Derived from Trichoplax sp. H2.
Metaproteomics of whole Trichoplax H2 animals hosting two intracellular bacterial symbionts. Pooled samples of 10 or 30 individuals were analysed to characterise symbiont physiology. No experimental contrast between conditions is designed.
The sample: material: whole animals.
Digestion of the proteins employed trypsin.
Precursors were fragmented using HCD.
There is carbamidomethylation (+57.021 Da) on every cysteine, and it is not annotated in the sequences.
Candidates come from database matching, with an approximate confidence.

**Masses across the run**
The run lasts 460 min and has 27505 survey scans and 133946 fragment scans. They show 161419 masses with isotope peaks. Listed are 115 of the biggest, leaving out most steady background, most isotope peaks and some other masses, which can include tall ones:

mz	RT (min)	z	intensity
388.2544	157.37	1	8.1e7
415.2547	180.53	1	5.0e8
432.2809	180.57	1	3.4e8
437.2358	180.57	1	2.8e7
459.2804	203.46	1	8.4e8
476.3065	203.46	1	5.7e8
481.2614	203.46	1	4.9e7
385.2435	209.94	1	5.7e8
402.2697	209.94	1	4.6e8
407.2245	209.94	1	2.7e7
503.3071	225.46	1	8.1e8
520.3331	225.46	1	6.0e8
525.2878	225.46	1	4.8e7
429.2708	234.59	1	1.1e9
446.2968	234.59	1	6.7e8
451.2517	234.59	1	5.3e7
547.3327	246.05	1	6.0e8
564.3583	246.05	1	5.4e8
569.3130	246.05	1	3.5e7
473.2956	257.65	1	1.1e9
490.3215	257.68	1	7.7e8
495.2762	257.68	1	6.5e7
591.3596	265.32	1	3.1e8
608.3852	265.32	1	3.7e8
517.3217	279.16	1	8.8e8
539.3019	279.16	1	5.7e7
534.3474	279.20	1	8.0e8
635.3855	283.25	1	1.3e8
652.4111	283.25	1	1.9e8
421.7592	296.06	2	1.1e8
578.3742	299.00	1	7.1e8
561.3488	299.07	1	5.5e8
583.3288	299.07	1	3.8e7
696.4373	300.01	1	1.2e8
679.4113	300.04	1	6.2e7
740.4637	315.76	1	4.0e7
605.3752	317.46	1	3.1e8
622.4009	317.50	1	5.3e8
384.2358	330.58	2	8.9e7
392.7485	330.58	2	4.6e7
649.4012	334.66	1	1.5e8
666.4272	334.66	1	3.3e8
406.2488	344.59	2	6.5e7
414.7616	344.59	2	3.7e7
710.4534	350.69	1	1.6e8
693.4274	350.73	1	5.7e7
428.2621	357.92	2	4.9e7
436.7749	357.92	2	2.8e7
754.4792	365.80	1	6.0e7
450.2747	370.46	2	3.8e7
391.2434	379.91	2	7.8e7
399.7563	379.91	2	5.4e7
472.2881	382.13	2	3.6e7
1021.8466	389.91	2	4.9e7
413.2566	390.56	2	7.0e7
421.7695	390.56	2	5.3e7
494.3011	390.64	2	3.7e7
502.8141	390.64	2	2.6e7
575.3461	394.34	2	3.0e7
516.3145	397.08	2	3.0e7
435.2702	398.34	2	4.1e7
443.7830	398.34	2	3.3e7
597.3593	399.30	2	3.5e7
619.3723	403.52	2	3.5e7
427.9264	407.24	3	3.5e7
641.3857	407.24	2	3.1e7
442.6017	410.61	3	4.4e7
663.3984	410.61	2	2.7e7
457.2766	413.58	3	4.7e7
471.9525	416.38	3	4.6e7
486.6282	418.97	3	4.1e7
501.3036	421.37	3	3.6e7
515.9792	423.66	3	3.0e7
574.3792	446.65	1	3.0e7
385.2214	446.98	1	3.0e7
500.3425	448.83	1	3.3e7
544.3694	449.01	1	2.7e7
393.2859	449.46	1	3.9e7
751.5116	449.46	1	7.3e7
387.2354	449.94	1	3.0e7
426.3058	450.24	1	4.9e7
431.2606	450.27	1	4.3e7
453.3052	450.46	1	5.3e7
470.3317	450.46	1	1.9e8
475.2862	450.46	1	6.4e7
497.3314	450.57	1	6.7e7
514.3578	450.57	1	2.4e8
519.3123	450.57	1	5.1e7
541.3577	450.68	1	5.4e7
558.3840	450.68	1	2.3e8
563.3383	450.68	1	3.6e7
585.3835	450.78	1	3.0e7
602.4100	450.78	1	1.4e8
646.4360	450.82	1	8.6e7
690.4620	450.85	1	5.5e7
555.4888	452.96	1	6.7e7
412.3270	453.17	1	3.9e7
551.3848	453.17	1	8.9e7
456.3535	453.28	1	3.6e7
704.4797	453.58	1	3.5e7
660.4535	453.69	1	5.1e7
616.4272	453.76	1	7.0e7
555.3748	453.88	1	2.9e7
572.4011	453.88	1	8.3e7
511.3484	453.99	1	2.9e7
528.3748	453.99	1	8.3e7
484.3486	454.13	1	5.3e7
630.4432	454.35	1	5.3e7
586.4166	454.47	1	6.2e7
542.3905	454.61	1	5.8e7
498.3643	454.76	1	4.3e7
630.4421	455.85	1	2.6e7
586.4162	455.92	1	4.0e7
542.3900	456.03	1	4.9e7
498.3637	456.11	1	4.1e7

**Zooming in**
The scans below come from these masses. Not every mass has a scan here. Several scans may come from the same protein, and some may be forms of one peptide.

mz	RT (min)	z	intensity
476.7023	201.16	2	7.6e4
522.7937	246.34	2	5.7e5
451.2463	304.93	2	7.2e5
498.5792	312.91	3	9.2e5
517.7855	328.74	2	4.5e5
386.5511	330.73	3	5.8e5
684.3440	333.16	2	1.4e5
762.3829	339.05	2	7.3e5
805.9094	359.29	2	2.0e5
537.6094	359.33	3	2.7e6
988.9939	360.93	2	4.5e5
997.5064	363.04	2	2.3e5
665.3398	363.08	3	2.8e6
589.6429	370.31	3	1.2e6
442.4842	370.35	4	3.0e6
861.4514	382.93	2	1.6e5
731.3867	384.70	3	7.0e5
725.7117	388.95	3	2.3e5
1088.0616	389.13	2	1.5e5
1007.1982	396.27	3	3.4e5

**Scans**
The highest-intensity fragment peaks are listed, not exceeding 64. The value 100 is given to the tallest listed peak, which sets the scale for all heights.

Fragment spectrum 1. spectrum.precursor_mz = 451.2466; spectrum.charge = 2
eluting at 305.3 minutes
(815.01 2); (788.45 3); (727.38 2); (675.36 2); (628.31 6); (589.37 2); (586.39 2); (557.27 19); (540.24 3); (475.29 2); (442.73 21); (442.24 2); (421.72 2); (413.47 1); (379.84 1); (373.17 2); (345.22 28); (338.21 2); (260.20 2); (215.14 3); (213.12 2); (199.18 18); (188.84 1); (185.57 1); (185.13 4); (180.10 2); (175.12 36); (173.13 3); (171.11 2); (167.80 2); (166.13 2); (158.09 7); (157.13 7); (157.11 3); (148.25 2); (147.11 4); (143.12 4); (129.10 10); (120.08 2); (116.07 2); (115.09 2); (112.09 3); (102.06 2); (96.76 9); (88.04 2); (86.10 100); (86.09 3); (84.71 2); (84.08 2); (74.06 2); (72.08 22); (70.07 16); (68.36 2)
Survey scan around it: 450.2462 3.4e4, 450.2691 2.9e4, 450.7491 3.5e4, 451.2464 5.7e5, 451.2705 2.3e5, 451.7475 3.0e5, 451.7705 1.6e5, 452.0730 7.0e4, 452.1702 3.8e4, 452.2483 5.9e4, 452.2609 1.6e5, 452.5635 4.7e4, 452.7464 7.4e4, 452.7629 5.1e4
Peptide call: RGEVDAVR
Match confidence: probable
Peak labels:
(815.01 2) = ?; (788.45 3) = ?; (727.38 2) = b7; (675.36 2) = ?; (628.31 6) = b6; (589.37 2) = ?; (586.39 2) = ?; (557.27 19) = b5; (540.24 3) = b5-NH3; (475.29 2) = ?; (442.73 21) = prec-NH3^2; (442.24 2) = b4; (421.72 2) = ?; (413.47 1) = ?; (379.84 1) = ?; (373.17 2) = ?; (345.22 28) = y3; (338.21 2) = ?; (260.20 2) = ?; (215.14 3) = ?; (213.12 2) = ?; (199.18 18) = ?; (188.84 1) = ?; (185.57 1) = ?; (185.13 4) = ?; (180.10 2) = ?; (175.12 36) = y1; (173.13 3) = ?; (171.11 2) = ?; (167.80 2) = ?; (166.13 2) = ?; (158.09 7) = y1-NH3; (157.13 7) = ?; (157.11 3) = y1-H2O; (148.25 2) = ?; (147.11 4) = ?; (143.12 4) = ?; (129.10 10) = ?; (120.08 2) = ?; (116.07 2) = ?; (115.09 2) = ?; (112.09 3) = imm. R-NH3; (102.06 2) = imm. E; (96.76 9) = ?; (88.04 2) = imm. D; (86.10 100) = ?; (86.09 3) = ?; (84.71 2) = ?; (84.08 2) = ?; (74.06 2) = ?; (72.08 22) = imm. V; (70.07 16) = ?; (68.36 2) = ?

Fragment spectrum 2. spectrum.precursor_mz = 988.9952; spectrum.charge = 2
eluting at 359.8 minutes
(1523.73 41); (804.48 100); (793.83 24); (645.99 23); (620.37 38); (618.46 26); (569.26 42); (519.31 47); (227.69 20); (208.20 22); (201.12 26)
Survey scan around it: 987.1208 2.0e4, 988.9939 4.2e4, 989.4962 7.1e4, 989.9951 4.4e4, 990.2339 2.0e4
Peptide call: [Gln->pyro-Glu]-QDVKDFDENVALTTASLK
Match confidence: probable
Peak labels:
(1523.73 41) = y14; (804.48 100) = y8; (793.83 24) = ?; (645.99 23) = ?; (620.37 38) = y6; (618.46 26) = ?; (569.26 42) = b5; (519.31 47) = y5; (227.69 20) = ?; (208.20 22) = ?; (201.12 26) = SL internal

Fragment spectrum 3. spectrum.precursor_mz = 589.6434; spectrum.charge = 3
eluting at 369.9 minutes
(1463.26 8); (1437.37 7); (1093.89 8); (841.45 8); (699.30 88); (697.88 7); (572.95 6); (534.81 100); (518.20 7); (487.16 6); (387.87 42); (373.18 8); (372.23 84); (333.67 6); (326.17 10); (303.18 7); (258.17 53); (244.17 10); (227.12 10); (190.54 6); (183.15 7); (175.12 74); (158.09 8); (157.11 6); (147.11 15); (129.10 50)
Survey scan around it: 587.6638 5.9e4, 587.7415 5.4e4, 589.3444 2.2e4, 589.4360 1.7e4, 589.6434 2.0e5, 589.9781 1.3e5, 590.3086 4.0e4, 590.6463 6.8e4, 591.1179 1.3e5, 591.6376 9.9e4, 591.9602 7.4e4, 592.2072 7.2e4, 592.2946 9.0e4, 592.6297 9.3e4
Peptide call: SREPNDPIDIDLARR
Match confidence: probable
Peak labels:
(1463.26 8) = ?; (1437.37 7) = ?; (1093.89 8) = ?; (841.45 8) = y7-NH3; (699.30 88) = b6; (697.88 7) = ?; (572.95 6) = ?; (534.81 100) = y9^2; (518.20 7) = ?; (487.16 6) = ?; (387.87 42) = ?; (373.18 8) = b3; (372.23 84) = y6^2; (333.67 6) = ?; (326.17 10) = DPI internal; (303.18 7) = ?; (258.17 53) = y4^2; (244.17 10) = ?; (227.12 10) = b2-NH3; (190.54 6) = ?; (183.15 7) = ?; (175.12 74) = y1; (158.09 8) = y1-NH3; (157.11 6) = y1-H2O; (147.11 15) = ?; (129.10 50) = ?

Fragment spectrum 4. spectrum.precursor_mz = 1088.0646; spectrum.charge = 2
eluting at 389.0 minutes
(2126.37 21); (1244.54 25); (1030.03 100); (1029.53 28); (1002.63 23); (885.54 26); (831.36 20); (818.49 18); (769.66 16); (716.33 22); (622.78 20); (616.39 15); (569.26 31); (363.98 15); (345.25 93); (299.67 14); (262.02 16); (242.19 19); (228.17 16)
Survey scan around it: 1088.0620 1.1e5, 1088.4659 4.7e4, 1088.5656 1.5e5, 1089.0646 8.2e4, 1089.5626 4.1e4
Against scan 2, the neutral mass is about 198.14 Da heavier. Recurring here: that scan's b5. Shifted by that mass: that scan's y6 to 818.49 (y8 here), y8 to 1002.63 (y10 here).
Peptide call: [Gln->pyro-Glu]-QDVKDFDENVALTTASLKVV
Match confidence: probable
Peak labels:
(2126.37 21) = ?; (1244.54 25) = b11; (1030.03 100) = ?; (1029.53 28) = b19^2; (1002.63 23) = y10; (885.54 26) = ?; (831.36 20) = b7; (818.49 18) = y8; (769.66 16) = ?; (716.33 22) = b6; (622.78 20) = b11^2; (616.39 15) = ?; (569.26 31) = b5; (363.98 15) = ?; (345.25 93) = y3; (299.67 14) = ?; (262.02 16) = ?; (242.19 19) = LK internal; (228.17 16) = VK internal

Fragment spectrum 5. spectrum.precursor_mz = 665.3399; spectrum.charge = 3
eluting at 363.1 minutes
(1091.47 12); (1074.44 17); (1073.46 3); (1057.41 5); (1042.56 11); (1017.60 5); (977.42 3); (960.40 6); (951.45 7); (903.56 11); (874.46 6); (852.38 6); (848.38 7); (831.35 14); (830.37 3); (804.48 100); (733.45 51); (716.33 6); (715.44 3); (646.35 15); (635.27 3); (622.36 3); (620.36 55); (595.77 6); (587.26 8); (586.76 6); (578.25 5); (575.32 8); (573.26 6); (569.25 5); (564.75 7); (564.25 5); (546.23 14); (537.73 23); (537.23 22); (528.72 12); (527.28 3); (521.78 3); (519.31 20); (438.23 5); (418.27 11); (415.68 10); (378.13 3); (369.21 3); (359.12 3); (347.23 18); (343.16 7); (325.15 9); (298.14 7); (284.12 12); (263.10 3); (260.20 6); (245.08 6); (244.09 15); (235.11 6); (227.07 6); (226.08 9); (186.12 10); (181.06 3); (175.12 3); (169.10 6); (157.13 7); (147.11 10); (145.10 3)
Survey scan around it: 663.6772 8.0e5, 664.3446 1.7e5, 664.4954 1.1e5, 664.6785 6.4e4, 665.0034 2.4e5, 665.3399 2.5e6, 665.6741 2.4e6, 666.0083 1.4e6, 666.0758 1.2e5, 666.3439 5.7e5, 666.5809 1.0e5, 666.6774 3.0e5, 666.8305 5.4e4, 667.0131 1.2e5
Relative to scan 2, this peptide measures about 17.02 Da heavier. The peaks in common include that scan's y5, y6 and y8.
Peptide call: QDVKDFDENVALTTASLK
Match confidence: confident
Peak labels:
(1091.47 12) = b9; (1074.44 17) = b9-NH3; (1073.46 3) = b9-H2O; (1057.41 5) = ?; (1042.56 11) = ?; (1017.60 5) = y10; (977.42 3) = b8; (960.40 6) = b8-NH3; (951.45 7) = ?; (903.56 11) = y9; (874.46 6) = ?; (852.38 6) = ?; (848.38 7) = b7; (831.35 14) = b7-NH3; (830.37 3) = b7-H2O; (804.48 100) = y8; (733.45 51) = y7; (716.33 6) = b6-NH3; (715.44 3) = y7-H2O; (646.35 15) = ?; (635.27 3) = ?; (622.36 3) = ?; (620.36 55) = y6; (595.77 6) = b10^2; (587.26 8) = b10-NH3^2; (586.76 6) = b10-H2O^2; (578.25 5) = ?; (575.32 8) = ?; (573.26 6) = ?; (569.25 5) = b5-NH3; (564.75 7) = ?; (564.25 5) = ?; (546.23 14) = b9^2; (537.73 23) = b9-NH3^2; (537.23 22) = b9-H2O^2; (528.72 12) = ?; (527.28 3) = ?; (521.78 3) = ?; (519.31 20) = y5; (438.23 5) = ?; (418.27 11) = y4; (415.68 10) = b7-H2O^2; (378.13 3) = DFD internal; (369.21 3) = ?; (359.12 3) = DEN internal; (347.23 18) = y3; (343.16 7) = b3; (325.15 9) = b3-H2O; (298.14 7) = ?; (284.12 12) = ?; (263.10 3) = DF internal; (260.20 6) = y2; (245.08 6) = DE internal; (244.09 15) = b2; (235.11 6) = DF-CO internal; (227.07 6) = b2-NH3; (226.08 9) = b2-H2O; (186.12 10) = ?; (181.06 3) = ?; (175.12 3) = ?; (169.10 6) = ?; (157.13 7) = ?; (147.11 10) = y1; (145.10 3) = ?

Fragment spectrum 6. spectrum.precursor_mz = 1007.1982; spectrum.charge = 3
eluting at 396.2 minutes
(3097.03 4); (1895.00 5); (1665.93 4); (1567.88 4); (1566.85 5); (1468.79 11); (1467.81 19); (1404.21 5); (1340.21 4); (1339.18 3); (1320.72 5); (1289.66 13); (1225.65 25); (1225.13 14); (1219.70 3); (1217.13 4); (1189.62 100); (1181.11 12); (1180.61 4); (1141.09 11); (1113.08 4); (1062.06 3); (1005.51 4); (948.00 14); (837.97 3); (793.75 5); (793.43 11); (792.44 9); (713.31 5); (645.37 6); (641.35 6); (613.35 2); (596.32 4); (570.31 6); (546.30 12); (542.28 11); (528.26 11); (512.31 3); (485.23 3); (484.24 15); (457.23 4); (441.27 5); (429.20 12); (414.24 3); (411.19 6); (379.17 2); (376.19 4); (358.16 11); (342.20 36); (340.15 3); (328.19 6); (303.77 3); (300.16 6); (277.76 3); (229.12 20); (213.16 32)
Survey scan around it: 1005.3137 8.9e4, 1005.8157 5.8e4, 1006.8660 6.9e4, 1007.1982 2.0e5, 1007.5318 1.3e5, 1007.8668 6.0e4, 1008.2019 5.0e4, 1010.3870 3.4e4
Peptide call: IVEVEAPGTLDGGDVVFTGKEIFVGISNR picked at isotope +1
Match confidence: confident
Peak labels:
(3097.03 4) = ?; (1895.00 5) = y18; (1665.93 4) = y15; (1567.88 4) = ?; (1566.85 5) = y14; (1468.79 11) = ?; (1467.81 19) = y13; (1404.21 5) = ?; (1340.21 4) = ?; (1339.18 3) = y26^2; (1320.72 5) = y12; (1289.66 13) = y25^2; (1225.65 25) = y24^2 iso1; (1225.13 14) = y24^2; (1219.70 3) = ?; (1217.13 4) = ?; (1189.62 100) = y23^2; (1181.11 12) = y23-NH3^2; (1180.61 4) = y23-H2O^2; (1141.09 11) = y22^2; (1113.08 4) = ?; (1062.06 3) = y20^2; (1005.51 4) = y19^2; (948.00 14) = y18^2; (837.97 3) = ?; (793.75 5) = ?; (793.43 11) = ?; (792.44 9) = y7; (713.31 5) = ?; (645.37 6) = y6; (641.35 6) = b6; (613.35 2) = a6; (596.32 4) = ?; (570.31 6) = b5; (546.30 12) = y5; (542.28 11) = ?; (528.26 11) = ?; (512.31 3) = ?; (485.23 3) = ?; (484.24 15) = PGTLD internal; (457.23 4) = VEVE internal; (441.27 5) = b4; (429.20 12) = EVEA internal; (414.24 3) = ?; (411.19 6) = ?; (379.17 2) = ?; (376.19 4) = y3; (358.16 11) = EVE internal; (342.20 36) = b3; (340.15 3) = EVE-H2O internal; (328.19 6) = VEV internal; (303.77 3) = ?; (300.16 6) = VEA internal; (277.76 3) = ?; (229.12 20) = VE internal; (213.16 32) = b2

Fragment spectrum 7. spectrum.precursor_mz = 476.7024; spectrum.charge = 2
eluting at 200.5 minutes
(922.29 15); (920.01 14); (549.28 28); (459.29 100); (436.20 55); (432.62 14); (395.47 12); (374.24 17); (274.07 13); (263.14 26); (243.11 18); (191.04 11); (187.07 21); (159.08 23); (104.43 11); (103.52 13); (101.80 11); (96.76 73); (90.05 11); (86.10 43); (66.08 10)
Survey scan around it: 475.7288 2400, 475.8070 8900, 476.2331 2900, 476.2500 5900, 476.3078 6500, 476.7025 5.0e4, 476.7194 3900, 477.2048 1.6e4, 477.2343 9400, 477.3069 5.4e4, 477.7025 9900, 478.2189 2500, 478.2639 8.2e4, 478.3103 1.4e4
Peptide call: ADGCLTCR
Match confidence: probable
Peak labels:
(922.29 15) = ?; (920.01 14) = ?; (549.28 28) = y4; (459.29 100) = ?; (436.20 55) = y3; (432.62 14) = ?; (395.47 12) = ?; (374.24 17) = ?; (274.07 13) = ?; (263.14 26) = ?; (243.11 18) = ?; (191.04 11) = ?; (187.07 21) = b2; (159.08 23) = a2; (104.43 11) = ?; (103.52 13) = ?; (101.80 11) = ?; (96.76 73) = ?; (90.05 11) = ?; (86.10 43) = imm. L/I; (66.08 10) = ?

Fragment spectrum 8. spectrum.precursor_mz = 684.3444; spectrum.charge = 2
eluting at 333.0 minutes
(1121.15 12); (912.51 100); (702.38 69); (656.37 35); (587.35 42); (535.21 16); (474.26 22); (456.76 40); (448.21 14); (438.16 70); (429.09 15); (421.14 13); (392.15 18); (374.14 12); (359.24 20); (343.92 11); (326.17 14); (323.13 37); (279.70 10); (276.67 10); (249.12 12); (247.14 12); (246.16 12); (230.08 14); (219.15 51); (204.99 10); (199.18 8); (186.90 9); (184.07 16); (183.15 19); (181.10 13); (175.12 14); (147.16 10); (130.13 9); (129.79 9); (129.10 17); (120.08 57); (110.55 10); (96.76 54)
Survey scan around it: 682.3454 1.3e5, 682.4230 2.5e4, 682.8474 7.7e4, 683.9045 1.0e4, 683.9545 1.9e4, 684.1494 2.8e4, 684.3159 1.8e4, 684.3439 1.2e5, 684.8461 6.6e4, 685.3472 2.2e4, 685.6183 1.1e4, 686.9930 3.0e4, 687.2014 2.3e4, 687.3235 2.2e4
Peptide call: EPNDPIDIDLAR
Match confidence: confident
Peak labels:
(1121.15 12) = ?; (912.51 100) = y8; (702.38 69) = y6; (656.37 35) = ?; (587.35 42) = y5; (535.21 16) = b5-H2O; (474.26 22) = y4; (456.76 40) = y8^2; (448.21 14) = ?; (438.16 70) = b4-H2O; (429.09 15) = ?; (421.14 13) = ?; (392.15 18) = ?; (374.14 12) = ?; (359.24 20) = y3; (343.92 11) = ?; (326.17 14) = DPI internal; (323.13 37) = b3-H2O; (279.70 10) = ?; (276.67 10) = ?; (249.12 12) = ?; (247.14 12) = ?; (246.16 12) = y2; (230.08 14) = ND internal; (219.15 51) = ?; (204.99 10) = ?; (199.18 8) = ?; (186.90 9) = ?; (184.07 16) = ?; (183.15 19) = ?; (181.10 13) = ?; (175.12 14) = y1; (147.16 10) = ?; (130.13 9) = ?; (129.79 9) = ?; (129.10 17) = ?; (120.08 57) = ?; (110.55 10) = ?; (96.76 54) = ?

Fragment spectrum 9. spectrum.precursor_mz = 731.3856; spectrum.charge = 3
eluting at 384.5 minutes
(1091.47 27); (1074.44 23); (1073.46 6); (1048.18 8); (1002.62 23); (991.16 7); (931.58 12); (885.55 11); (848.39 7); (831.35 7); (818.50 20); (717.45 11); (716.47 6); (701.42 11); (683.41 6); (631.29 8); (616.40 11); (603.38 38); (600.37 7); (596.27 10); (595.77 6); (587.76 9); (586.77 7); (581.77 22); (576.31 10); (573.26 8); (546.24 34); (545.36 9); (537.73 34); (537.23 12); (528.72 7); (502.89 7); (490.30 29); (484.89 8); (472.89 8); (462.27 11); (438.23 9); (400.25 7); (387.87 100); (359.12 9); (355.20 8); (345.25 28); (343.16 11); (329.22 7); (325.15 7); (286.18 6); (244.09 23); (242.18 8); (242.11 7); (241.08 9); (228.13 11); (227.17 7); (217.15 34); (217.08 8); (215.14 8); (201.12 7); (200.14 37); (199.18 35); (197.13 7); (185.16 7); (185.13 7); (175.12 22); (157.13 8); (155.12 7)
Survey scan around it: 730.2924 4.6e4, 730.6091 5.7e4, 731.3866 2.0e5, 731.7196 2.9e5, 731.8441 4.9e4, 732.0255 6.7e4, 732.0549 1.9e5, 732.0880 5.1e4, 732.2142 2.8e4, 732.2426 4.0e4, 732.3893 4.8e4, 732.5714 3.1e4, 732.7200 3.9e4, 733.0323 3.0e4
Against scan 4, this peptide measures about 17.02 Da heavier. The peaks in common include scan 4's y3, y8 and y10. Shifted by that mass, divided by the ion's charge: scan 4's b11^2 to 631.29.
Peptide call: QDVKDFDENVALTTASLKVV
Match confidence: confident
Peak labels:
(1091.47 27) = b9; (1074.44 23) = b9-NH3; (1073.46 6) = b9-H2O; (1048.18 8) = ?; (1002.62 23) = y10; (991.16 7) = ?; (931.58 12) = y9; (885.55 11) = ?; (848.39 7) = ?; (831.35 7) = b7-NH3; (818.50 20) = y8; (717.45 11) = y7; (716.47 6) = ?; (701.42 11) = ?; (683.41 6) = ?; (631.29 8) = b11^2; (616.40 11) = y6; (603.38 38) = ?; (600.37 7) = ?; (596.27 10) = ?; (595.77 6) = b10^2; (587.76 9) = ?; (586.77 7) = ?; (581.77 22) = ?; (576.31 10) = ?; (573.26 8) = ?; (546.24 34) = b9^2; (545.36 9) = y5; (537.73 34) = b9-NH3^2; (537.23 12) = b9-H2O^2; (528.72 7) = ?; (502.89 7) = ?; (490.30 29) = ?; (484.89 8) = ?; (472.89 8) = ?; (462.27 11) = ?; (438.23 9) = ?; (400.25 7) = ASLK internal; (387.87 100) = ?; (359.12 9) = DEN internal; (355.20 8) = ?; (345.25 28) = y3; (343.16 11) = b3; (329.22 7) = SLK internal; (325.15 7) = b3-H2O; (286.18 6) = ALT internal; (244.09 23) = b2; (242.18 8) = ?; (242.11 7) = ?; (241.08 9) = ?; (228.13 11) = ?; (227.17 7) = ?; (217.15 34) = y2; (217.08 8) = ?; (215.14 8) = ?; (201.12 7) = ?; (200.14 37) = ?; (199.18 35) = ?; (197.13 7) = ?; (185.16 7) = ?; (185.13 7) = ?; (175.12 22) = ?; (157.13 8) = ?; (155.12 7) = ?

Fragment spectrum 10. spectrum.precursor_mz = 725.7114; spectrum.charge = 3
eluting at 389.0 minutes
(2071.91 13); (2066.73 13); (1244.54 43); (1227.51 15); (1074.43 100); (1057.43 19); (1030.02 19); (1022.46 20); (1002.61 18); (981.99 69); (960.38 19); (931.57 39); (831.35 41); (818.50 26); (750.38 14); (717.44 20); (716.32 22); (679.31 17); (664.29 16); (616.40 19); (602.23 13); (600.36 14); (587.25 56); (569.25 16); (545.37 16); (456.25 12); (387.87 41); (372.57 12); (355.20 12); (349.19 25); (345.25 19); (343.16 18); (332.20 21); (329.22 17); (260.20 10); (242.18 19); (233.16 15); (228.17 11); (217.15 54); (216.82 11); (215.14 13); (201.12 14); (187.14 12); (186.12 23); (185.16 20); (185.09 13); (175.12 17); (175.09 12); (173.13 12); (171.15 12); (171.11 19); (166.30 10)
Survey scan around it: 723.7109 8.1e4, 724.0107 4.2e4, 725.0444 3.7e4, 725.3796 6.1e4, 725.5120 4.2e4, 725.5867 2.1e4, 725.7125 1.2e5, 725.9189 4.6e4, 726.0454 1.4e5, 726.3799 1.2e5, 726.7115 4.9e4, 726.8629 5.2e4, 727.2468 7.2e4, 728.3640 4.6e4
Same neutral mass as scan 4, in a different charge state and at about the same time. Shared peaks include scan 4's b5, b6, b7, b11, y3, y8 and y10.
Peptide call: [Gln->pyro-Glu]-QDVKDFDENVALTTASLKVV
Match confidence: confident
Peak labels:
(2071.91 13) = ?; (2066.73 13) = ?; (1244.54 43) = b11; (1227.51 15) = b11-NH3; (1074.43 100) = b9; (1057.43 19) = b9-NH3; (1030.02 19) = ?; (1022.46 20) = ?; (1002.61 18) = y10; (981.99 69) = ?; (960.38 19) = b8; (931.57 39) = y9; (831.35 41) = b7; (818.50 26) = y8; (750.38 14) = ?; (717.44 20) = y7; (716.32 22) = b6; (679.31 17) = b12^2; (664.29 16) = ?; (616.40 19) = y6; (602.23 13) = ?; (600.36 14) = ?; (587.25 56) = b10^2; (569.25 16) = b5; (545.37 16) = y5; (456.25 12) = ?; (387.87 41) = ?; (372.57 12) = ?; (355.20 12) = ?; (349.19 25) = ?; (345.25 19) = y3; (343.16 18) = ENV internal; (332.20 21) = ?; (329.22 17) = SLK internal; (260.20 10) = ?; (242.18 19) = LK internal; (233.16 15) = ?; (228.17 11) = VK internal; (217.15 54) = y2; (216.82 11) = ?; (215.14 13) = LT internal; (201.12 14) = SL internal; (187.14 12) = LT-CO internal; (186.12 23) = ?; (185.16 20) = ?; (185.09 13) = ?; (175.12 17) = ?; (175.09 12) = ?; (173.13 12) = y3^2; (171.15 12) = ?; (171.11 19) = VA internal; (166.30 10) = ?

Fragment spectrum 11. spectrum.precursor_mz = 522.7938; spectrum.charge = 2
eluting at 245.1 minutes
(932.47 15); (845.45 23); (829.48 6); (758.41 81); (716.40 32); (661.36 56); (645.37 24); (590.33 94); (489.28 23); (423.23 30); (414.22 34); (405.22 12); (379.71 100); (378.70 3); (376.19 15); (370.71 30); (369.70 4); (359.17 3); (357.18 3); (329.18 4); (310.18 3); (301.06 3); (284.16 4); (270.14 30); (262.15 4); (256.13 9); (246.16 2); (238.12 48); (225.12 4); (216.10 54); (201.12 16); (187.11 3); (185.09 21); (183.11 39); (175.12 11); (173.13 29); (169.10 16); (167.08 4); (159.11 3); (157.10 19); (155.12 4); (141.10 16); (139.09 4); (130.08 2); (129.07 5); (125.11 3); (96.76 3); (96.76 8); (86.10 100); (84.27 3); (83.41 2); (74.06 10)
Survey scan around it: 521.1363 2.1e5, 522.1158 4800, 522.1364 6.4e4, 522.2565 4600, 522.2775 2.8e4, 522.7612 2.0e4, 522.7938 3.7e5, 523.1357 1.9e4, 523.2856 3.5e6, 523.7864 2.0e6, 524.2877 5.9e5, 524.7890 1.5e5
Peptide call: TNIAGATAVAR
Match confidence: confident
Peak labels:
(932.47 15) = ?; (845.45 23) = ?; (829.48 6) = y9; (758.41 81) = ?; (716.40 32) = y8; (661.36 56) = ?; (645.37 24) = y7; (590.33 94) = ?; (489.28 23) = ?; (423.23 30) = ?; (414.22 34) = ?; (405.22 12) = ?; (379.71 100) = ?; (378.70 3) = ?; (376.19 15) = ?; (370.71 30) = ?; (369.70 4) = ?; (359.17 3) = ?; (357.18 3) = ?; (329.18 4) = b3; (310.18 3) = ?; (301.06 3) = ?; (284.16 4) = ?; (270.14 30) = ?; (262.15 4) = ?; (256.13 9) = ?; (246.16 2) = y2; (238.12 48) = ?; (225.12 4) = ?; (216.10 54) = b2; (201.12 16) = ?; (187.11 3) = ?; (185.09 21) = ?; (183.11 39) = ?; (175.12 11) = y1; (173.13 29) = ?; (169.10 16) = ?; (167.08 4) = ?; (159.11 3) = ?; (157.10 19) = ?; (155.12 4) = ?; (141.10 16) = ?; (139.09 4) = ?; (130.08 2) = ?; (129.07 5) = ?; (125.11 3) = ?; (96.76 3) = ?; (96.76 8) = ?; (86.10 100) = imm. L/I; (84.27 3) = ?; (83.41 2) = ?; (74.06 10) = a1
Likely co-fragmented peptide: LSSPATLNSR, charge 2, m/z 523.29; its peaks: 201.12 b2 | 262.15 y2 | 376.19 y3 | 489.28 y4 | 590.33 y5 | 661.36 y6 | 758.41 y7 | 845.45 y8 | 932.47 y9

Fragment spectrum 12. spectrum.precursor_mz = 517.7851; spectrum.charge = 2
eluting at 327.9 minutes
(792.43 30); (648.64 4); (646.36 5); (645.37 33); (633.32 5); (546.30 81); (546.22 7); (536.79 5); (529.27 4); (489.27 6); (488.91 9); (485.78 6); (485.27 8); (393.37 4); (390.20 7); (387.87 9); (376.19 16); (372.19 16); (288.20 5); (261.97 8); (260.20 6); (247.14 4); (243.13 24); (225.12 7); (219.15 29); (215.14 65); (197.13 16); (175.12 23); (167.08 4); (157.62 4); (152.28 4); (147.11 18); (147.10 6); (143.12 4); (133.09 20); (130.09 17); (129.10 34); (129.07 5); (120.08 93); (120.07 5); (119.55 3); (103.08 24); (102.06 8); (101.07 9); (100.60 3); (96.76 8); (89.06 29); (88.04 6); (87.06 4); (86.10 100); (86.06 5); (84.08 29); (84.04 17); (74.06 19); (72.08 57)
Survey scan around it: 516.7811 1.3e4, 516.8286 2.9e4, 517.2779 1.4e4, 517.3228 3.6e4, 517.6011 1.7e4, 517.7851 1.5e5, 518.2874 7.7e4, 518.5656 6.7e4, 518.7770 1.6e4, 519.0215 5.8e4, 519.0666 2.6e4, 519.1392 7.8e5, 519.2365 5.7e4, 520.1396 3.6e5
Peptide call: EIFVGISNR
Match confidence: confident
Peak labels:
(792.43 30) = y7; (648.64 4) = ?; (646.36 5) = ?; (645.37 33) = y6; (633.32 5) = ?; (546.30 81) = b5; (546.22 7) = ?; (536.79 5) = ?; (529.27 4) = y5-NH3; (489.27 6) = b4; (488.91 9) = ?; (485.78 6) = ?; (485.27 8) = ?; (393.37 4) = ?; (390.20 7) = b3; (387.87 9) = ?; (376.19 16) = y3; (372.19 16) = b3-H2O; (288.20 5) = ?; (261.97 8) = ?; (260.20 6) = ?; (247.14 4) = FV internal; (243.13 24) = b2; (225.12 7) = b2-H2O; (219.15 29) = FV-CO internal; (215.14 65) = a2; (197.13 16) = ?; (175.12 23) = y1; (167.08 4) = ?; (157.62 4) = ?; (152.28 4) = ?; (147.11 18) = ?; (147.10 6) = ?; (143.12 4) = ?; (133.09 20) = ?; (130.09 17) = ?; (129.10 34) = ?; (129.07 5) = ?; (120.08 93) = imm. F; (120.07 5) = ?; (119.55 3) = ?; (103.08 24) = ?; (102.06 8) = a1; (101.07 9) = ?; (100.60 3) = ?; (96.76 8) = ?; (89.06 29) = ?; (88.04 6) = ?; (87.06 4) = imm. N; (86.10 100) = imm. L/I; (86.06 5) = ?; (84.08 29) = ?; (84.04 17) = imm. E-H2O; (74.06 19) = ?; (72.08 57) = imm. V

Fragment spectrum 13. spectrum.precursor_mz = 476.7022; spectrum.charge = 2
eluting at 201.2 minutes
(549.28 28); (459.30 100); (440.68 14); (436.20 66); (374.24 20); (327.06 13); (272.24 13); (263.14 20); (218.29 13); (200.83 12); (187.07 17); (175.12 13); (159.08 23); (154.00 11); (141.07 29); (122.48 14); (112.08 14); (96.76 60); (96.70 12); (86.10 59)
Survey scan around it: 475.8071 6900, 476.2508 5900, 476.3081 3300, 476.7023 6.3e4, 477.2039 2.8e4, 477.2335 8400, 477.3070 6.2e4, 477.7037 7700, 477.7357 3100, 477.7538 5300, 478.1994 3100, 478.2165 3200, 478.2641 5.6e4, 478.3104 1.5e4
Same precursor as scan 7. Shared peaks include that scan's b2, y3 and y4.
Peptide call: ADGCLTCR
Match confidence: confident
Peak labels:
(549.28 28) = y4; (459.30 100) = ?; (440.68 14) = ?; (436.20 66) = y3; (374.24 20) = ?; (327.06 13) = ?; (272.24 13) = ?; (263.14 20) = ?; (218.29 13) = ?; (200.83 12) = ?; (187.07 17) = b2; (175.12 13) = y1; (159.08 23) = a2; (154.00 11) = ?; (141.07 29) = ?; (122.48 14) = ?; (112.08 14) = ?; (96.76 60) = ?; (96.70 12) = ?; (86.10 59) = imm. L/I

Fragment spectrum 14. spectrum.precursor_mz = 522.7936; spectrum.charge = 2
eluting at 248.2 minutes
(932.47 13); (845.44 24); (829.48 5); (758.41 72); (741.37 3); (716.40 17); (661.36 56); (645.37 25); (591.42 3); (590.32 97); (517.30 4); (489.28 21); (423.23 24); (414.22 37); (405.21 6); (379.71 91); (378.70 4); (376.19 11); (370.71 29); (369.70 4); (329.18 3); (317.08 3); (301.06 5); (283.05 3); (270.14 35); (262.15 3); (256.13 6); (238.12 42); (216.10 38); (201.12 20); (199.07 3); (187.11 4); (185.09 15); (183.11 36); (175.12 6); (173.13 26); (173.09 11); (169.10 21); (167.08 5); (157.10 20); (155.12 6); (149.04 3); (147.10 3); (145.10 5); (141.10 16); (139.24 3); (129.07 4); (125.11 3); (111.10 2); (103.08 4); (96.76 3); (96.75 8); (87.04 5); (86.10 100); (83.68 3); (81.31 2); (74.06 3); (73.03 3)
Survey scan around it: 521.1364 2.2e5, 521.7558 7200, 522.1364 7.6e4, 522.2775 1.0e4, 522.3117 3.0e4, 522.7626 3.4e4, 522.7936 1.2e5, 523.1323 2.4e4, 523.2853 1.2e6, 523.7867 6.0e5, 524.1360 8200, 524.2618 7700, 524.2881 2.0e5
Same precursor as scan 11, but 3 min later. Shared peaks include scan 11's b2, b3, y1, y7, y8 and y9.
Peptide call: TNIAGATAVAR
Match confidence: confident
Peak labels:
(932.47 13) = ?; (845.44 24) = ?; (829.48 5) = y9; (758.41 72) = ?; (741.37 3) = ?; (716.40 17) = y8; (661.36 56) = ?; (645.37 25) = y7; (591.42 3) = ?; (590.32 97) = ?; (517.30 4) = y5; (489.28 21) = ?; (423.23 24) = ?; (414.22 37) = ?; (405.21 6) = ?; (379.71 91) = ?; (378.70 4) = ?; (376.19 11) = ?; (370.71 29) = ?; (369.70 4) = ?; (329.18 3) = b3; (317.08 3) = ?; (301.06 5) = ?; (283.05 3) = ?; (270.14 35) = ?; (262.15 3) = ?; (256.13 6) = ?; (238.12 42) = ?; (216.10 38) = b2; (201.12 20) = ?; (199.07 3) = b2-NH3; (187.11 4) = ?; (185.09 15) = ?; (183.11 36) = ?; (175.12 6) = y1; (173.13 26) = ?; (173.09 11) = ?; (169.10 21) = ?; (167.08 5) = ?; (157.10 20) = ?; (155.12 6) = ?; (149.04 3) = ?; (147.10 3) = ?; (145.10 5) = ?; (141.10 16) = ?; (139.24 3) = ?; (129.07 4) = ?; (125.11 3) = ?; (111.10 2) = ?; (103.08 4) = ?; (96.76 3) = ?; (96.75 8) = ?; (87.04 5) = ?; (86.10 100) = imm. L/I; (83.68 3) = ?; (81.31 2) = ?; (74.06 3) = a1; (73.03 3) = ?
Likely co-fragmented peptide: LSSPATLNSR, charge 2, m/z 523.29; its peaks: 201.12 b2 | 262.15 y2 | 376.19 y3 | 489.28 y4 | 590.32 y5 | 661.36 y6 | 758.41 y7 | 845.44 y8 | 932.47 y9

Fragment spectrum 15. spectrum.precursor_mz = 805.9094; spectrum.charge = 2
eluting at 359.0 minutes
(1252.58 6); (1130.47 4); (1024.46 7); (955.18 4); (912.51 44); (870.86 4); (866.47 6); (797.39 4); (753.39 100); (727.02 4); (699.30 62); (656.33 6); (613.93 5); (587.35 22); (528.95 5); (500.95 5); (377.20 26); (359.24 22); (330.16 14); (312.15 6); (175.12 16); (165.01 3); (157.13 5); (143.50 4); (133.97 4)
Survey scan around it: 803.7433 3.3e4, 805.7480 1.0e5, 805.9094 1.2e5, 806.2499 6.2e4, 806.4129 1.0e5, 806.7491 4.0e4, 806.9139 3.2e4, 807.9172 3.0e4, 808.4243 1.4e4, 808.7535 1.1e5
Against scan 8, the neutral mass is about 243.13 Da heavier. Shared peaks include that scan's y1, y3, y5 and y8.
Peptide call: SREPNDPIDIDLAR
Match confidence: probable
Peak labels:
(1252.58 6) = b11; (1130.47 4) = ?; (1024.46 7) = b9; (955.18 4) = ?; (912.51 44) = y8; (870.86 4) = ?; (866.47 6) = ?; (797.39 4) = prec-NH3^2; (753.39 100) = y13-H2O^2; (727.02 4) = ?; (699.30 62) = b6; (656.33 6) = ?; (613.93 5) = ?; (587.35 22) = y5; (528.95 5) = ?; (500.95 5) = ?; (377.20 26) = ?; (359.24 22) = y3; (330.16 14) = ?; (312.15 6) = ?; (175.12 16) = y1; (165.01 3) = ?; (157.13 5) = ?; (143.50 4) = ?; (133.97 4) = ?

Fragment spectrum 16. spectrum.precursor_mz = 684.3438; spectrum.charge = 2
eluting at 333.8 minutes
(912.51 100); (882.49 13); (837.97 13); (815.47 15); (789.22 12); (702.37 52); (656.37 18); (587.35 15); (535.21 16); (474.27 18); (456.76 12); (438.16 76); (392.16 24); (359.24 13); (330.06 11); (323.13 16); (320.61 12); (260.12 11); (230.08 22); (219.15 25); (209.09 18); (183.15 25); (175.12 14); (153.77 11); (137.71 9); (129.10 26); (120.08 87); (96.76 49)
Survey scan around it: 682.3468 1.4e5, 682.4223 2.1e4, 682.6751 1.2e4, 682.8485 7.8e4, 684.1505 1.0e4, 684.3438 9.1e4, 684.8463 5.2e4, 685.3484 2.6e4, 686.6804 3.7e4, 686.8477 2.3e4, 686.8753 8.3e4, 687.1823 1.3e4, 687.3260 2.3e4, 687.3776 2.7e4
The same precursor as scan 8. The peaks in common include scan 8's y1, y3, y4, y5, y6, y8 and y8^2.
Peptide call: EPNDPIDIDLAR
Match confidence: confident
Peak labels:
(912.51 100) = y8; (882.49 13) = ?; (837.97 13) = ?; (815.47 15) = y7; (789.22 12) = ?; (702.37 52) = y6; (656.37 18) = ?; (587.35 15) = y5; (535.21 16) = b5-H2O; (474.27 18) = y4; (456.76 12) = y8^2; (438.16 76) = b4-H2O; (392.16 24) = ?; (359.24 13) = y3; (330.06 11) = ?; (323.13 16) = b3-H2O; (320.61 12) = ?; (260.12 11) = ?; (230.08 22) = ND internal; (219.15 25) = ?; (209.09 18) = b2-H2O; (183.15 25) = ?; (175.12 14) = y1; (153.77 11) = ?; (137.71 9) = ?; (129.10 26) = ?; (120.08 87) = ?; (96.76 49) = ?

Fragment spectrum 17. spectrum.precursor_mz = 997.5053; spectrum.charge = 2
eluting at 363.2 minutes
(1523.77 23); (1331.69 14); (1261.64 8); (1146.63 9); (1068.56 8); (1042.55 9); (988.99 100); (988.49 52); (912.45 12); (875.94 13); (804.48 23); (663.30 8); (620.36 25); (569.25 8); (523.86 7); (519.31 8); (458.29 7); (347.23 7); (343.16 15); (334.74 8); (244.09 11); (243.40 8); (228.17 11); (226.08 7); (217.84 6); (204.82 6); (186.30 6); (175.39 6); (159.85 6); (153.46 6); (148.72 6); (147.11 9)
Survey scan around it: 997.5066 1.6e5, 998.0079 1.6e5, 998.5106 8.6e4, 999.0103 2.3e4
The same neutral mass as scan 5, at another charge and at about the same time. The peaks in common include that scan's b2, b3, y1, y3, y5, y6 and y8.
Peptide call: QDVKDFDENVALTTASLK
Match confidence: confident
Peak labels:
(1523.77 23) = y14; (1331.69 14) = ?; (1261.64 8) = y12; (1146.63 9) = y11; (1068.56 8) = ?; (1042.55 9) = ?; (988.99 100) = prec-NH3^2; (988.49 52) = prec-H2O^2; (912.45 12) = ?; (875.94 13) = ?; (804.48 23) = y8; (663.30 8) = ?; (620.36 25) = y6; (569.25 8) = b5-NH3; (523.86 7) = ?; (519.31 8) = y5; (458.29 7) = ?; (347.23 7) = y3; (343.16 15) = b3; (334.74 8) = ?; (244.09 11) = b2; (243.40 8) = ?; (228.17 11) = VK internal; (226.08 7) = b2-H2O; (217.84 6) = ?; (204.82 6) = ?; (186.30 6) = ?; (175.39 6) = ?; (159.85 6) = ?; (153.46 6) = ?; (148.72 6) = ?; (147.11 9) = y1

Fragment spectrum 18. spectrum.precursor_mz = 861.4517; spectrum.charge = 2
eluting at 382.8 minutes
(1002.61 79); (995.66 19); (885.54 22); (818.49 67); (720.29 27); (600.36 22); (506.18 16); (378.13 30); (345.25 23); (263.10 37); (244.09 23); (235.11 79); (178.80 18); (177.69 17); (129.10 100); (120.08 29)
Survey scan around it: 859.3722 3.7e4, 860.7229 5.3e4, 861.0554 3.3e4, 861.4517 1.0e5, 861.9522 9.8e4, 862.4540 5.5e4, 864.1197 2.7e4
Compared with scan 9, this peptide measures about 470.25 Da lighter. Shared peaks include scan 9's y3, y8 and y10.
Peptide call: DFDENVALTTASLKVV
Match confidence: probable
Peak labels:
(1002.61 79) = y10; (995.66 19) = ?; (885.54 22) = ?; (818.49 67) = y8; (720.29 27) = b6; (600.36 22) = ?; (506.18 16) = ?; (378.13 30) = b3; (345.25 23) = y3; (263.10 37) = b2; (244.09 23) = EN internal; (235.11 79) = a2; (178.80 18) = ?; (177.69 17) = ?; (129.10 100) = ?; (120.08 29) = imm. F

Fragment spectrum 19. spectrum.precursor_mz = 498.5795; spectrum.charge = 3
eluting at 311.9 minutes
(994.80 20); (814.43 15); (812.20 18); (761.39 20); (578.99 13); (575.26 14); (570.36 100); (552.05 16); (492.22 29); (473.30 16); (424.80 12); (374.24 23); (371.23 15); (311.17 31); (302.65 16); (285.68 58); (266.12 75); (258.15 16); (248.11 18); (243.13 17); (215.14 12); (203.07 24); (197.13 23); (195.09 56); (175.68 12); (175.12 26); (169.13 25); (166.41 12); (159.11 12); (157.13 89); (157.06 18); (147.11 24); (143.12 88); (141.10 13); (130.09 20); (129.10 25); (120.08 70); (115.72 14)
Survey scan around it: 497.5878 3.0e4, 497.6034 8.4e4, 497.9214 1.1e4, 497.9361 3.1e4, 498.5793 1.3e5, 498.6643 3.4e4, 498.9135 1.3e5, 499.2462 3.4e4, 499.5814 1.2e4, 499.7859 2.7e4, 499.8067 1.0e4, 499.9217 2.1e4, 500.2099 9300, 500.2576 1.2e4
Peptide call: GHAPETSDEPVNLK
Match confidence: confident
Peak labels:
(994.80 20) = ?; (814.43 15) = y7; (812.20 18) = ?; (761.39 20) = ?; (578.99 13) = ?; (575.26 14) = b6-H2O; (570.36 100) = y5; (552.05 16) = ?; (492.22 29) = b5; (473.30 16) = y4; (424.80 12) = ?; (374.24 23) = y3; (371.23 15) = ?; (311.17 31) = PVN internal; (302.65 16) = ?; (285.68 58) = y5^2; (266.12 75) = b3; (258.15 16) = ?; (248.11 18) = b3-H2O; (243.13 17) = ?; (215.14 12) = ?; (203.07 24) = SD internal; (197.13 23) = PV internal; (195.09 56) = b2; (175.68 12) = ?; (175.12 26) = ?; (169.13 25) = PV-CO internal; (166.41 12) = ?; (159.11 12) = ?; (157.13 89) = ?; (157.06 18) = ?; (147.11 24) = y1; (143.12 88) = ?; (141.10 13) = ?; (130.09 20) = y1-NH3; (129.10 25) = y1-H2O; (120.08 70) = ?; (115.72 14) = ?

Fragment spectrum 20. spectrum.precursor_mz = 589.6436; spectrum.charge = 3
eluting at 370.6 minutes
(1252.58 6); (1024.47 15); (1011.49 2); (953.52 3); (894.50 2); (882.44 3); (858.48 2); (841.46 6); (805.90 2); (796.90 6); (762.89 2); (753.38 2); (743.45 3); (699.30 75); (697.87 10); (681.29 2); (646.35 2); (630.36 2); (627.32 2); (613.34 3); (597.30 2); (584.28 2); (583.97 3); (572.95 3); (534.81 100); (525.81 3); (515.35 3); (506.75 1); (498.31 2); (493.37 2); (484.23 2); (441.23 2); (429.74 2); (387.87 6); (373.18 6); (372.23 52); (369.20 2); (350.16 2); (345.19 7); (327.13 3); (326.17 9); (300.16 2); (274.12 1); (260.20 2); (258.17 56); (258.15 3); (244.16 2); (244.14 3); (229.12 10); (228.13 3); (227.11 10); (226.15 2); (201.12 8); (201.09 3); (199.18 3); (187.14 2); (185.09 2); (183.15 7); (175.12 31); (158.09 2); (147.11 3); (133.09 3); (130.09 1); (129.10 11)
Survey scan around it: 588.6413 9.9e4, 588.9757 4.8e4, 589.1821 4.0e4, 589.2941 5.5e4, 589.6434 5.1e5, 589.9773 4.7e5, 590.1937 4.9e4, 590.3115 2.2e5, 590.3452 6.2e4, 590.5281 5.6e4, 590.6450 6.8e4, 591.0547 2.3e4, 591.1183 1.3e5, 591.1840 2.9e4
Same precursor as scan 3. The peaks in common include that scan's b3, b6, y1, y4^2, y6^2 and y9^2.
Peptide call: SREPNDPIDIDLARR
Match confidence: confident
Peak labels:
(1252.58 6) = b11; (1024.47 15) = b9; (1011.49 2) = ?; (953.52 3) = ?; (894.50 2) = ?; (882.44 3) = ?; (858.48 2) = y7; (841.46 6) = y7-NH3; (805.90 2) = ?; (796.90 6) = b14^2; (762.89 2) = ?; (753.38 2) = y13-H2O^2; (743.45 3) = y6; (699.30 75) = b6; (697.87 10) = y12^2; (681.29 2) = b6-H2O; (646.35 2) = ?; (630.36 2) = y5; (627.32 2) = ?; (613.34 3) = y5-NH3; (597.30 2) = ?; (584.28 2) = b5; (583.97 3) = prec-NH3^3; (572.95 3) = ?; (534.81 100) = y9^2; (525.81 3) = y9-H2O^2; (515.35 3) = y4; (506.75 1) = ?; (498.31 2) = y4-NH3; (493.37 2) = ?; (484.23 2) = ?; (441.23 2) = ?; (429.74 2) = y7^2; (387.87 6) = ?; (373.18 6) = b3; (372.23 52) = y6^2; (369.20 2) = ?; (350.16 2) = b6^2; (345.19 7) = a3; (327.13 3) = PND internal; (326.17 9) = DPI internal; (300.16 2) = DLA internal; (274.12 1) = ?; (260.20 2) = ?; (258.17 56) = y4^2; (258.15 3) = ?; (244.16 2) = ?; (244.14 3) = b2; (229.12 10) = ID internal; (228.13 3) = ?; (227.11 10) = b2-NH3; (226.15 2) = ?; (201.12 8) = ID-CO internal; (201.09 3) = ?; (199.18 3) = ?; (187.14 2) = ?; (185.09 2) = ?; (183.15 7) = ?; (175.12 31) = y1; (158.09 2) = y1-NH3; (147.11 3) = ?; (133.09 3) = ?; (130.09 1) = ?; (129.10 11) = ?

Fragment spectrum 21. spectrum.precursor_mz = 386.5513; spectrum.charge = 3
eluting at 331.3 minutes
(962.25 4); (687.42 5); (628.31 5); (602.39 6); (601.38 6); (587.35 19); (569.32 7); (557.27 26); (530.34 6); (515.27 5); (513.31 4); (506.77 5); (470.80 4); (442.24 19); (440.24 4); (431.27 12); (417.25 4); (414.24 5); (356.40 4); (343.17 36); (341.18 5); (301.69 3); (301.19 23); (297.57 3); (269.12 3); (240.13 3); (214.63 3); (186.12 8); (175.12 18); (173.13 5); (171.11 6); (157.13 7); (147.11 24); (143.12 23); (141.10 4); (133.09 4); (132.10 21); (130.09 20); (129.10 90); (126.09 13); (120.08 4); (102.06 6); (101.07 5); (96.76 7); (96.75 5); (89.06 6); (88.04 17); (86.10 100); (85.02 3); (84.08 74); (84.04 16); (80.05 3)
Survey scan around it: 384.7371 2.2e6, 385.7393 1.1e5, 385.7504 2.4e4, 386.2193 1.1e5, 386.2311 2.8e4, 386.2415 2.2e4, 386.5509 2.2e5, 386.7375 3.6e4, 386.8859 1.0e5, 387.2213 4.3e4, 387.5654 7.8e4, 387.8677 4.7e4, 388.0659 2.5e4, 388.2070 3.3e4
Compared with scan 1, this peptide measures about 256.15 Da heavier. The peaks in common include scan 1's b4, b5 and b6. Moved by the same mass: scan 1's y1 to 431.27 (y3 here), y3 to 601.38 (y5 here).
Peptide call: RGEVDAVRQK
Match confidence: confident
Peak labels:
(962.25 4) = ?; (687.42 5) = ?; (628.31 5) = b6; (602.39 6) = ?; (601.38 6) = y5; (587.35 19) = ?; (569.32 7) = ?; (557.27 26) = b5; (530.34 6) = y4; (515.27 5) = ?; (513.31 4) = y4-NH3; (506.77 5) = ?; (470.80 4) = ?; (442.24 19) = b4; (440.24 4) = ?; (431.27 12) = y3; (417.25 4) = ?; (414.24 5) = y3-NH3; (356.40 4) = ?; (343.17 36) = b3; (341.18 5) = ?; (301.69 3) = ?; (301.19 23) = y5^2; (297.57 3) = ?; (269.12 3) = ?; (240.13 3) = ?; (214.63 3) = ?; (186.12 8) = ?; (175.12 18) = ?; (173.13 5) = ?; (171.11 6) = ?; (157.13 7) = ?; (147.11 24) = y1; (143.12 23) = ?; (141.10 4) = ?; (133.09 4) = ?; (132.10 21) = ?; (130.09 20) = y1-NH3; (129.10 90) = y1-H2O; (126.09 13) = ?; (120.08 4) = ?; (102.06 6) = imm. E; (101.07 5) = imm. Q; (96.76 7) = ?; (96.75 5) = ?; (89.06 6) = ?; (88.04 17) = imm. D; (86.10 100) = ?; (85.02 3) = ?; (84.08 74) = imm. K-NH3; (84.04 16) = imm. E-H2O; (80.05 3) = ?

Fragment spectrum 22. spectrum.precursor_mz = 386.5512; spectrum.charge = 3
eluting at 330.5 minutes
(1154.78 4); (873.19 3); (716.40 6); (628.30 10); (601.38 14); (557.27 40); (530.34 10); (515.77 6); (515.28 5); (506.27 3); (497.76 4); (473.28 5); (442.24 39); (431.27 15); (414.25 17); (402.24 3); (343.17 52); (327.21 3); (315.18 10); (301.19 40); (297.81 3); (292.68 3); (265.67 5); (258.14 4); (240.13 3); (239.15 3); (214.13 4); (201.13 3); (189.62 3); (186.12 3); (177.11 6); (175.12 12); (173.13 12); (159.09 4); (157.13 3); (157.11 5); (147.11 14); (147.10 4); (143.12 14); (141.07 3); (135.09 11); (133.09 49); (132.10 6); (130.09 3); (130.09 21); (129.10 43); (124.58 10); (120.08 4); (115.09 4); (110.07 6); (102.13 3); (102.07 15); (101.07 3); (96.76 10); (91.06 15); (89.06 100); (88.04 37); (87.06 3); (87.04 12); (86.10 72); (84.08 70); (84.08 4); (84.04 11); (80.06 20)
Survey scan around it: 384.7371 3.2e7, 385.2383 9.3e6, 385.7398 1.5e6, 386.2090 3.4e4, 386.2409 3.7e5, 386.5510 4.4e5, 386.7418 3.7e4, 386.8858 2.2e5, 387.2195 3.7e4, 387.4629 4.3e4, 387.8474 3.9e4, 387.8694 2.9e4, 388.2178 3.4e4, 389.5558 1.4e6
The same precursor as scan 21. The peaks in common include scan 21's b4, b5, b6, y1, y3, y4, y5 and y5^2.
Peptide call: RGEVDAVRQK
Match confidence: confident
Peak labels:
(1154.78 4) = ?; (873.19 3) = ?; (716.40 6) = y6; (628.30 10) = b6; (601.38 14) = y5; (557.27 40) = b5; (530.34 10) = y4; (515.77 6) = ?; (515.28 5) = ?; (506.27 3) = b9^2; (497.76 4) = b9-NH3^2; (473.28 5) = ?; (442.24 39) = b4; (431.27 15) = y3; (414.25 17) = y3-NH3; (402.24 3) = ?; (343.17 52) = b3; (327.21 3) = AVR internal; (315.18 10) = a3; (301.19 40) = y5^2; (297.81 3) = ?; (292.68 3) = y5-NH3^2; (265.67 5) = y4^2; (258.14 4) = y2-NH3; (240.13 3) = ?; (239.15 3) = ?; (214.13 4) = b2; (201.13 3) = ?; (189.62 3) = ?; (186.12 3) = ?; (177.11 6) = ?; (175.12 12) = ?; (173.13 12) = ?; (159.09 4) = ?; (157.13 3) = ?; (157.11 5) = ?; (147.11 14) = y1; (147.10 4) = ?; (143.12 14) = ?; (141.07 3) = ?; (135.09 11) = ?; (133.09 49) = ?; (132.10 6) = ?; (130.09 3) = ?; (130.09 21) = y1-NH3; (129.10 43) = y1-H2O; (124.58 10) = ?; (120.08 4) = ?; (115.09 4) = ?; (110.07 6) = ?; (102.13 3) = ?; (102.07 15) = ?; (101.07 3) = imm. Q; (96.76 10) = ?; (91.06 15) = ?; (89.06 100) = ?; (88.04 37) = imm. D; (87.06 3) = ?; (87.04 12) = ?; (86.10 72) = ?; (84.08 70) = imm. K-NH3; (84.08 4) = ?; (84.04 11) = imm. E-H2O; (80.06 20) = ?

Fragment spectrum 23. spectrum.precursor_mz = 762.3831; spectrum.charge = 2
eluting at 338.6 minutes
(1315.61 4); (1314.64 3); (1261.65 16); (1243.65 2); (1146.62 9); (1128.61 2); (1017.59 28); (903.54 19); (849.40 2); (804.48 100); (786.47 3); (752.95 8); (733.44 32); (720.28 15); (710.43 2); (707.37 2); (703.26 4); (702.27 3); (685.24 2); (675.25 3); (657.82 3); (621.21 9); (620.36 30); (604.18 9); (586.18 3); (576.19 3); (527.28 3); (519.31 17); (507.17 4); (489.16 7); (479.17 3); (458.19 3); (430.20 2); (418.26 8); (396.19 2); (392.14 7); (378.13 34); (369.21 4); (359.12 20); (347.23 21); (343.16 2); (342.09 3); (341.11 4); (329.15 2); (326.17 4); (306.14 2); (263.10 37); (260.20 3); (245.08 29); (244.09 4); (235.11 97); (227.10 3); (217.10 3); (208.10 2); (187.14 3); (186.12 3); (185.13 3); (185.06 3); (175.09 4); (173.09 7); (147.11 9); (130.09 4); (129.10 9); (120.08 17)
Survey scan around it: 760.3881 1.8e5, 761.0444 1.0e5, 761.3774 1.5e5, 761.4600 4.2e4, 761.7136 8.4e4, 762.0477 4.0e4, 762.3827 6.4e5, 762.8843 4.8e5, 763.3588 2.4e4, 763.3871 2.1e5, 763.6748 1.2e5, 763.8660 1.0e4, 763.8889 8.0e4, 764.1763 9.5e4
Relative to scan 18, this peptide measures about 198.14 Da lighter. Recurring here: that scan's b2, b3 and b6. Moved by the same mass: that scan's y3 to 147.11 (y1 here), y8 to 620.36 (y6 here), y10 to 804.48 (y8 here).
Peptide call: DFDENVALTTASLK
Match confidence: confident
Peak labels:
(1315.61 4) = ?; (1314.64 3) = ?; (1261.65 16) = y12; (1243.65 2) = y12-H2O; (1146.62 9) = y11; (1128.61 2) = y11-H2O; (1017.59 28) = y10; (903.54 19) = y9; (849.40 2) = ?; (804.48 100) = y8; (786.47 3) = y8-H2O; (752.95 8) = ?; (733.44 32) = y7; (720.28 15) = b6; (710.43 2) = ?; (707.37 2) = ?; (703.26 4) = b6-NH3; (702.27 3) = b6-H2O; (685.24 2) = ?; (675.25 3) = ?; (657.82 3) = ?; (621.21 9) = b5; (620.36 30) = y6; (604.18 9) = b5-NH3; (586.18 3) = ?; (576.19 3) = ?; (527.28 3) = ?; (519.31 17) = y5; (507.17 4) = b4; (489.16 7) = b4-H2O; (479.17 3) = ?; (458.19 3) = ?; (430.20 2) = ?; (418.26 8) = y4; (396.19 2) = ?; (392.14 7) = FDE internal; (378.13 34) = b3; (369.21 4) = ?; (359.12 20) = DEN internal; (347.23 21) = y3; (343.16 2) = ENV internal; (342.09 3) = ?; (341.11 4) = DEN-H2O internal; (329.15 2) = ?; (326.17 4) = ?; (306.14 2) = ?; (263.10 37) = b2; (260.20 3) = y2; (245.08 29) = DE internal; (244.09 4) = EN internal; (235.11 97) = a2; (227.10 3) = ?; (217.10 3) = ?; (208.10 2) = ?; (187.14 3) = ?; (186.12 3) = ?; (185.13 3) = AL internal; (185.06 3) = ?; (175.09 4) = ?; (173.09 7) = TA internal; (147.11 9) = y1; (130.09 4) = y1-NH3; (129.10 9) = y1-H2O; (120.08 17) = imm. F

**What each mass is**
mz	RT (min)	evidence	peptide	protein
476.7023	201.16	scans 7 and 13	ADGCLTCR	Uncharacterized protein (B3RNY6)
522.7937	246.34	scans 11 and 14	TNIAGATAVAR	Uncharacterized protein (B3RNY6)
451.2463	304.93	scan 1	RGEVDAVR	Uncharacterized protein (B3RNY6)
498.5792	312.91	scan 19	GHAPETSDEPVNLK	Caveolin (B3RWV2)
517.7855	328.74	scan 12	EIFVGISNR	Uncharacterized protein (B3RNY6)
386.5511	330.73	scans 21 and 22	RGEVDAVRQK	Uncharacterized protein (B3RNY6)
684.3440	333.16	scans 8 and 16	EPNDPIDIDLAR	Uncharacterized protein (B3RNY6)
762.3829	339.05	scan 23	DFDENVALTTASLK	Caveolin (B3RWV2)
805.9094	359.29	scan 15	SREPNDPIDIDLAR	Uncharacterized protein (B3RNY6)
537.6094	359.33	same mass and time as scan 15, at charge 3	SREPNDPIDIDLAR	Uncharacterized protein (B3RNY6)
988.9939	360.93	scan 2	[Gln->pyro-Glu]-QDVKDFDENVALTTASLK	Caveolin (B3RWV2)
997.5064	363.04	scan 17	QDVKDFDENVALTTASLK	Caveolin (B3RWV2)
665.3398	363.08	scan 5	QDVKDFDENVALTTASLK	Caveolin (B3RWV2)
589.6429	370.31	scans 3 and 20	SREPNDPIDIDLARR	Uncharacterized protein (B3RNY6)
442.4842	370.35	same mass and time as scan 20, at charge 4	SREPNDPIDIDLARR	Uncharacterized protein (B3RNY6)
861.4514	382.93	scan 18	DFDENVALTTASLKVV	Caveolin (B3RWV2)
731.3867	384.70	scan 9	QDVKDFDENVALTTASLKVV	Caveolin (B3RWV2)
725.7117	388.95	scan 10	[Gln->pyro-Glu]-QDVKDFDENVALTTASLKVV	Caveolin (B3RWV2)
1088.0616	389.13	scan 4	[Gln->pyro-Glu]-QDVKDFDENVALTTASLKVV	Caveolin (B3RWV2)
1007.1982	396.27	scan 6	IVEVEAPGTLDGGDVVFTGKEIFVGISNR picked at isotope +1	Uncharacterized protein (B3RNY6)

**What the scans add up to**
- Scans 1, 3, 6, 7, 8, 11, 12, 13, 14, 15, 16, 20, 21 and 22: 9 peptides of Uncharacterized protein (TRIADDRAFT_21132, B3RNY6, Trichoplax adhaerens). These scans cover residues 28-42, 95-104, 112-151 and 257-264 of its 268 residues.
- Scans 2, 4, 5, 9, 10, 17, 18, 19 and 23: 5 peptides of Caveolin (TRIADDRAFT_56887, B3RWV2, Trichoplax adhaerens). These scans cover residues 7-20 and 158-177 of its 177 residues.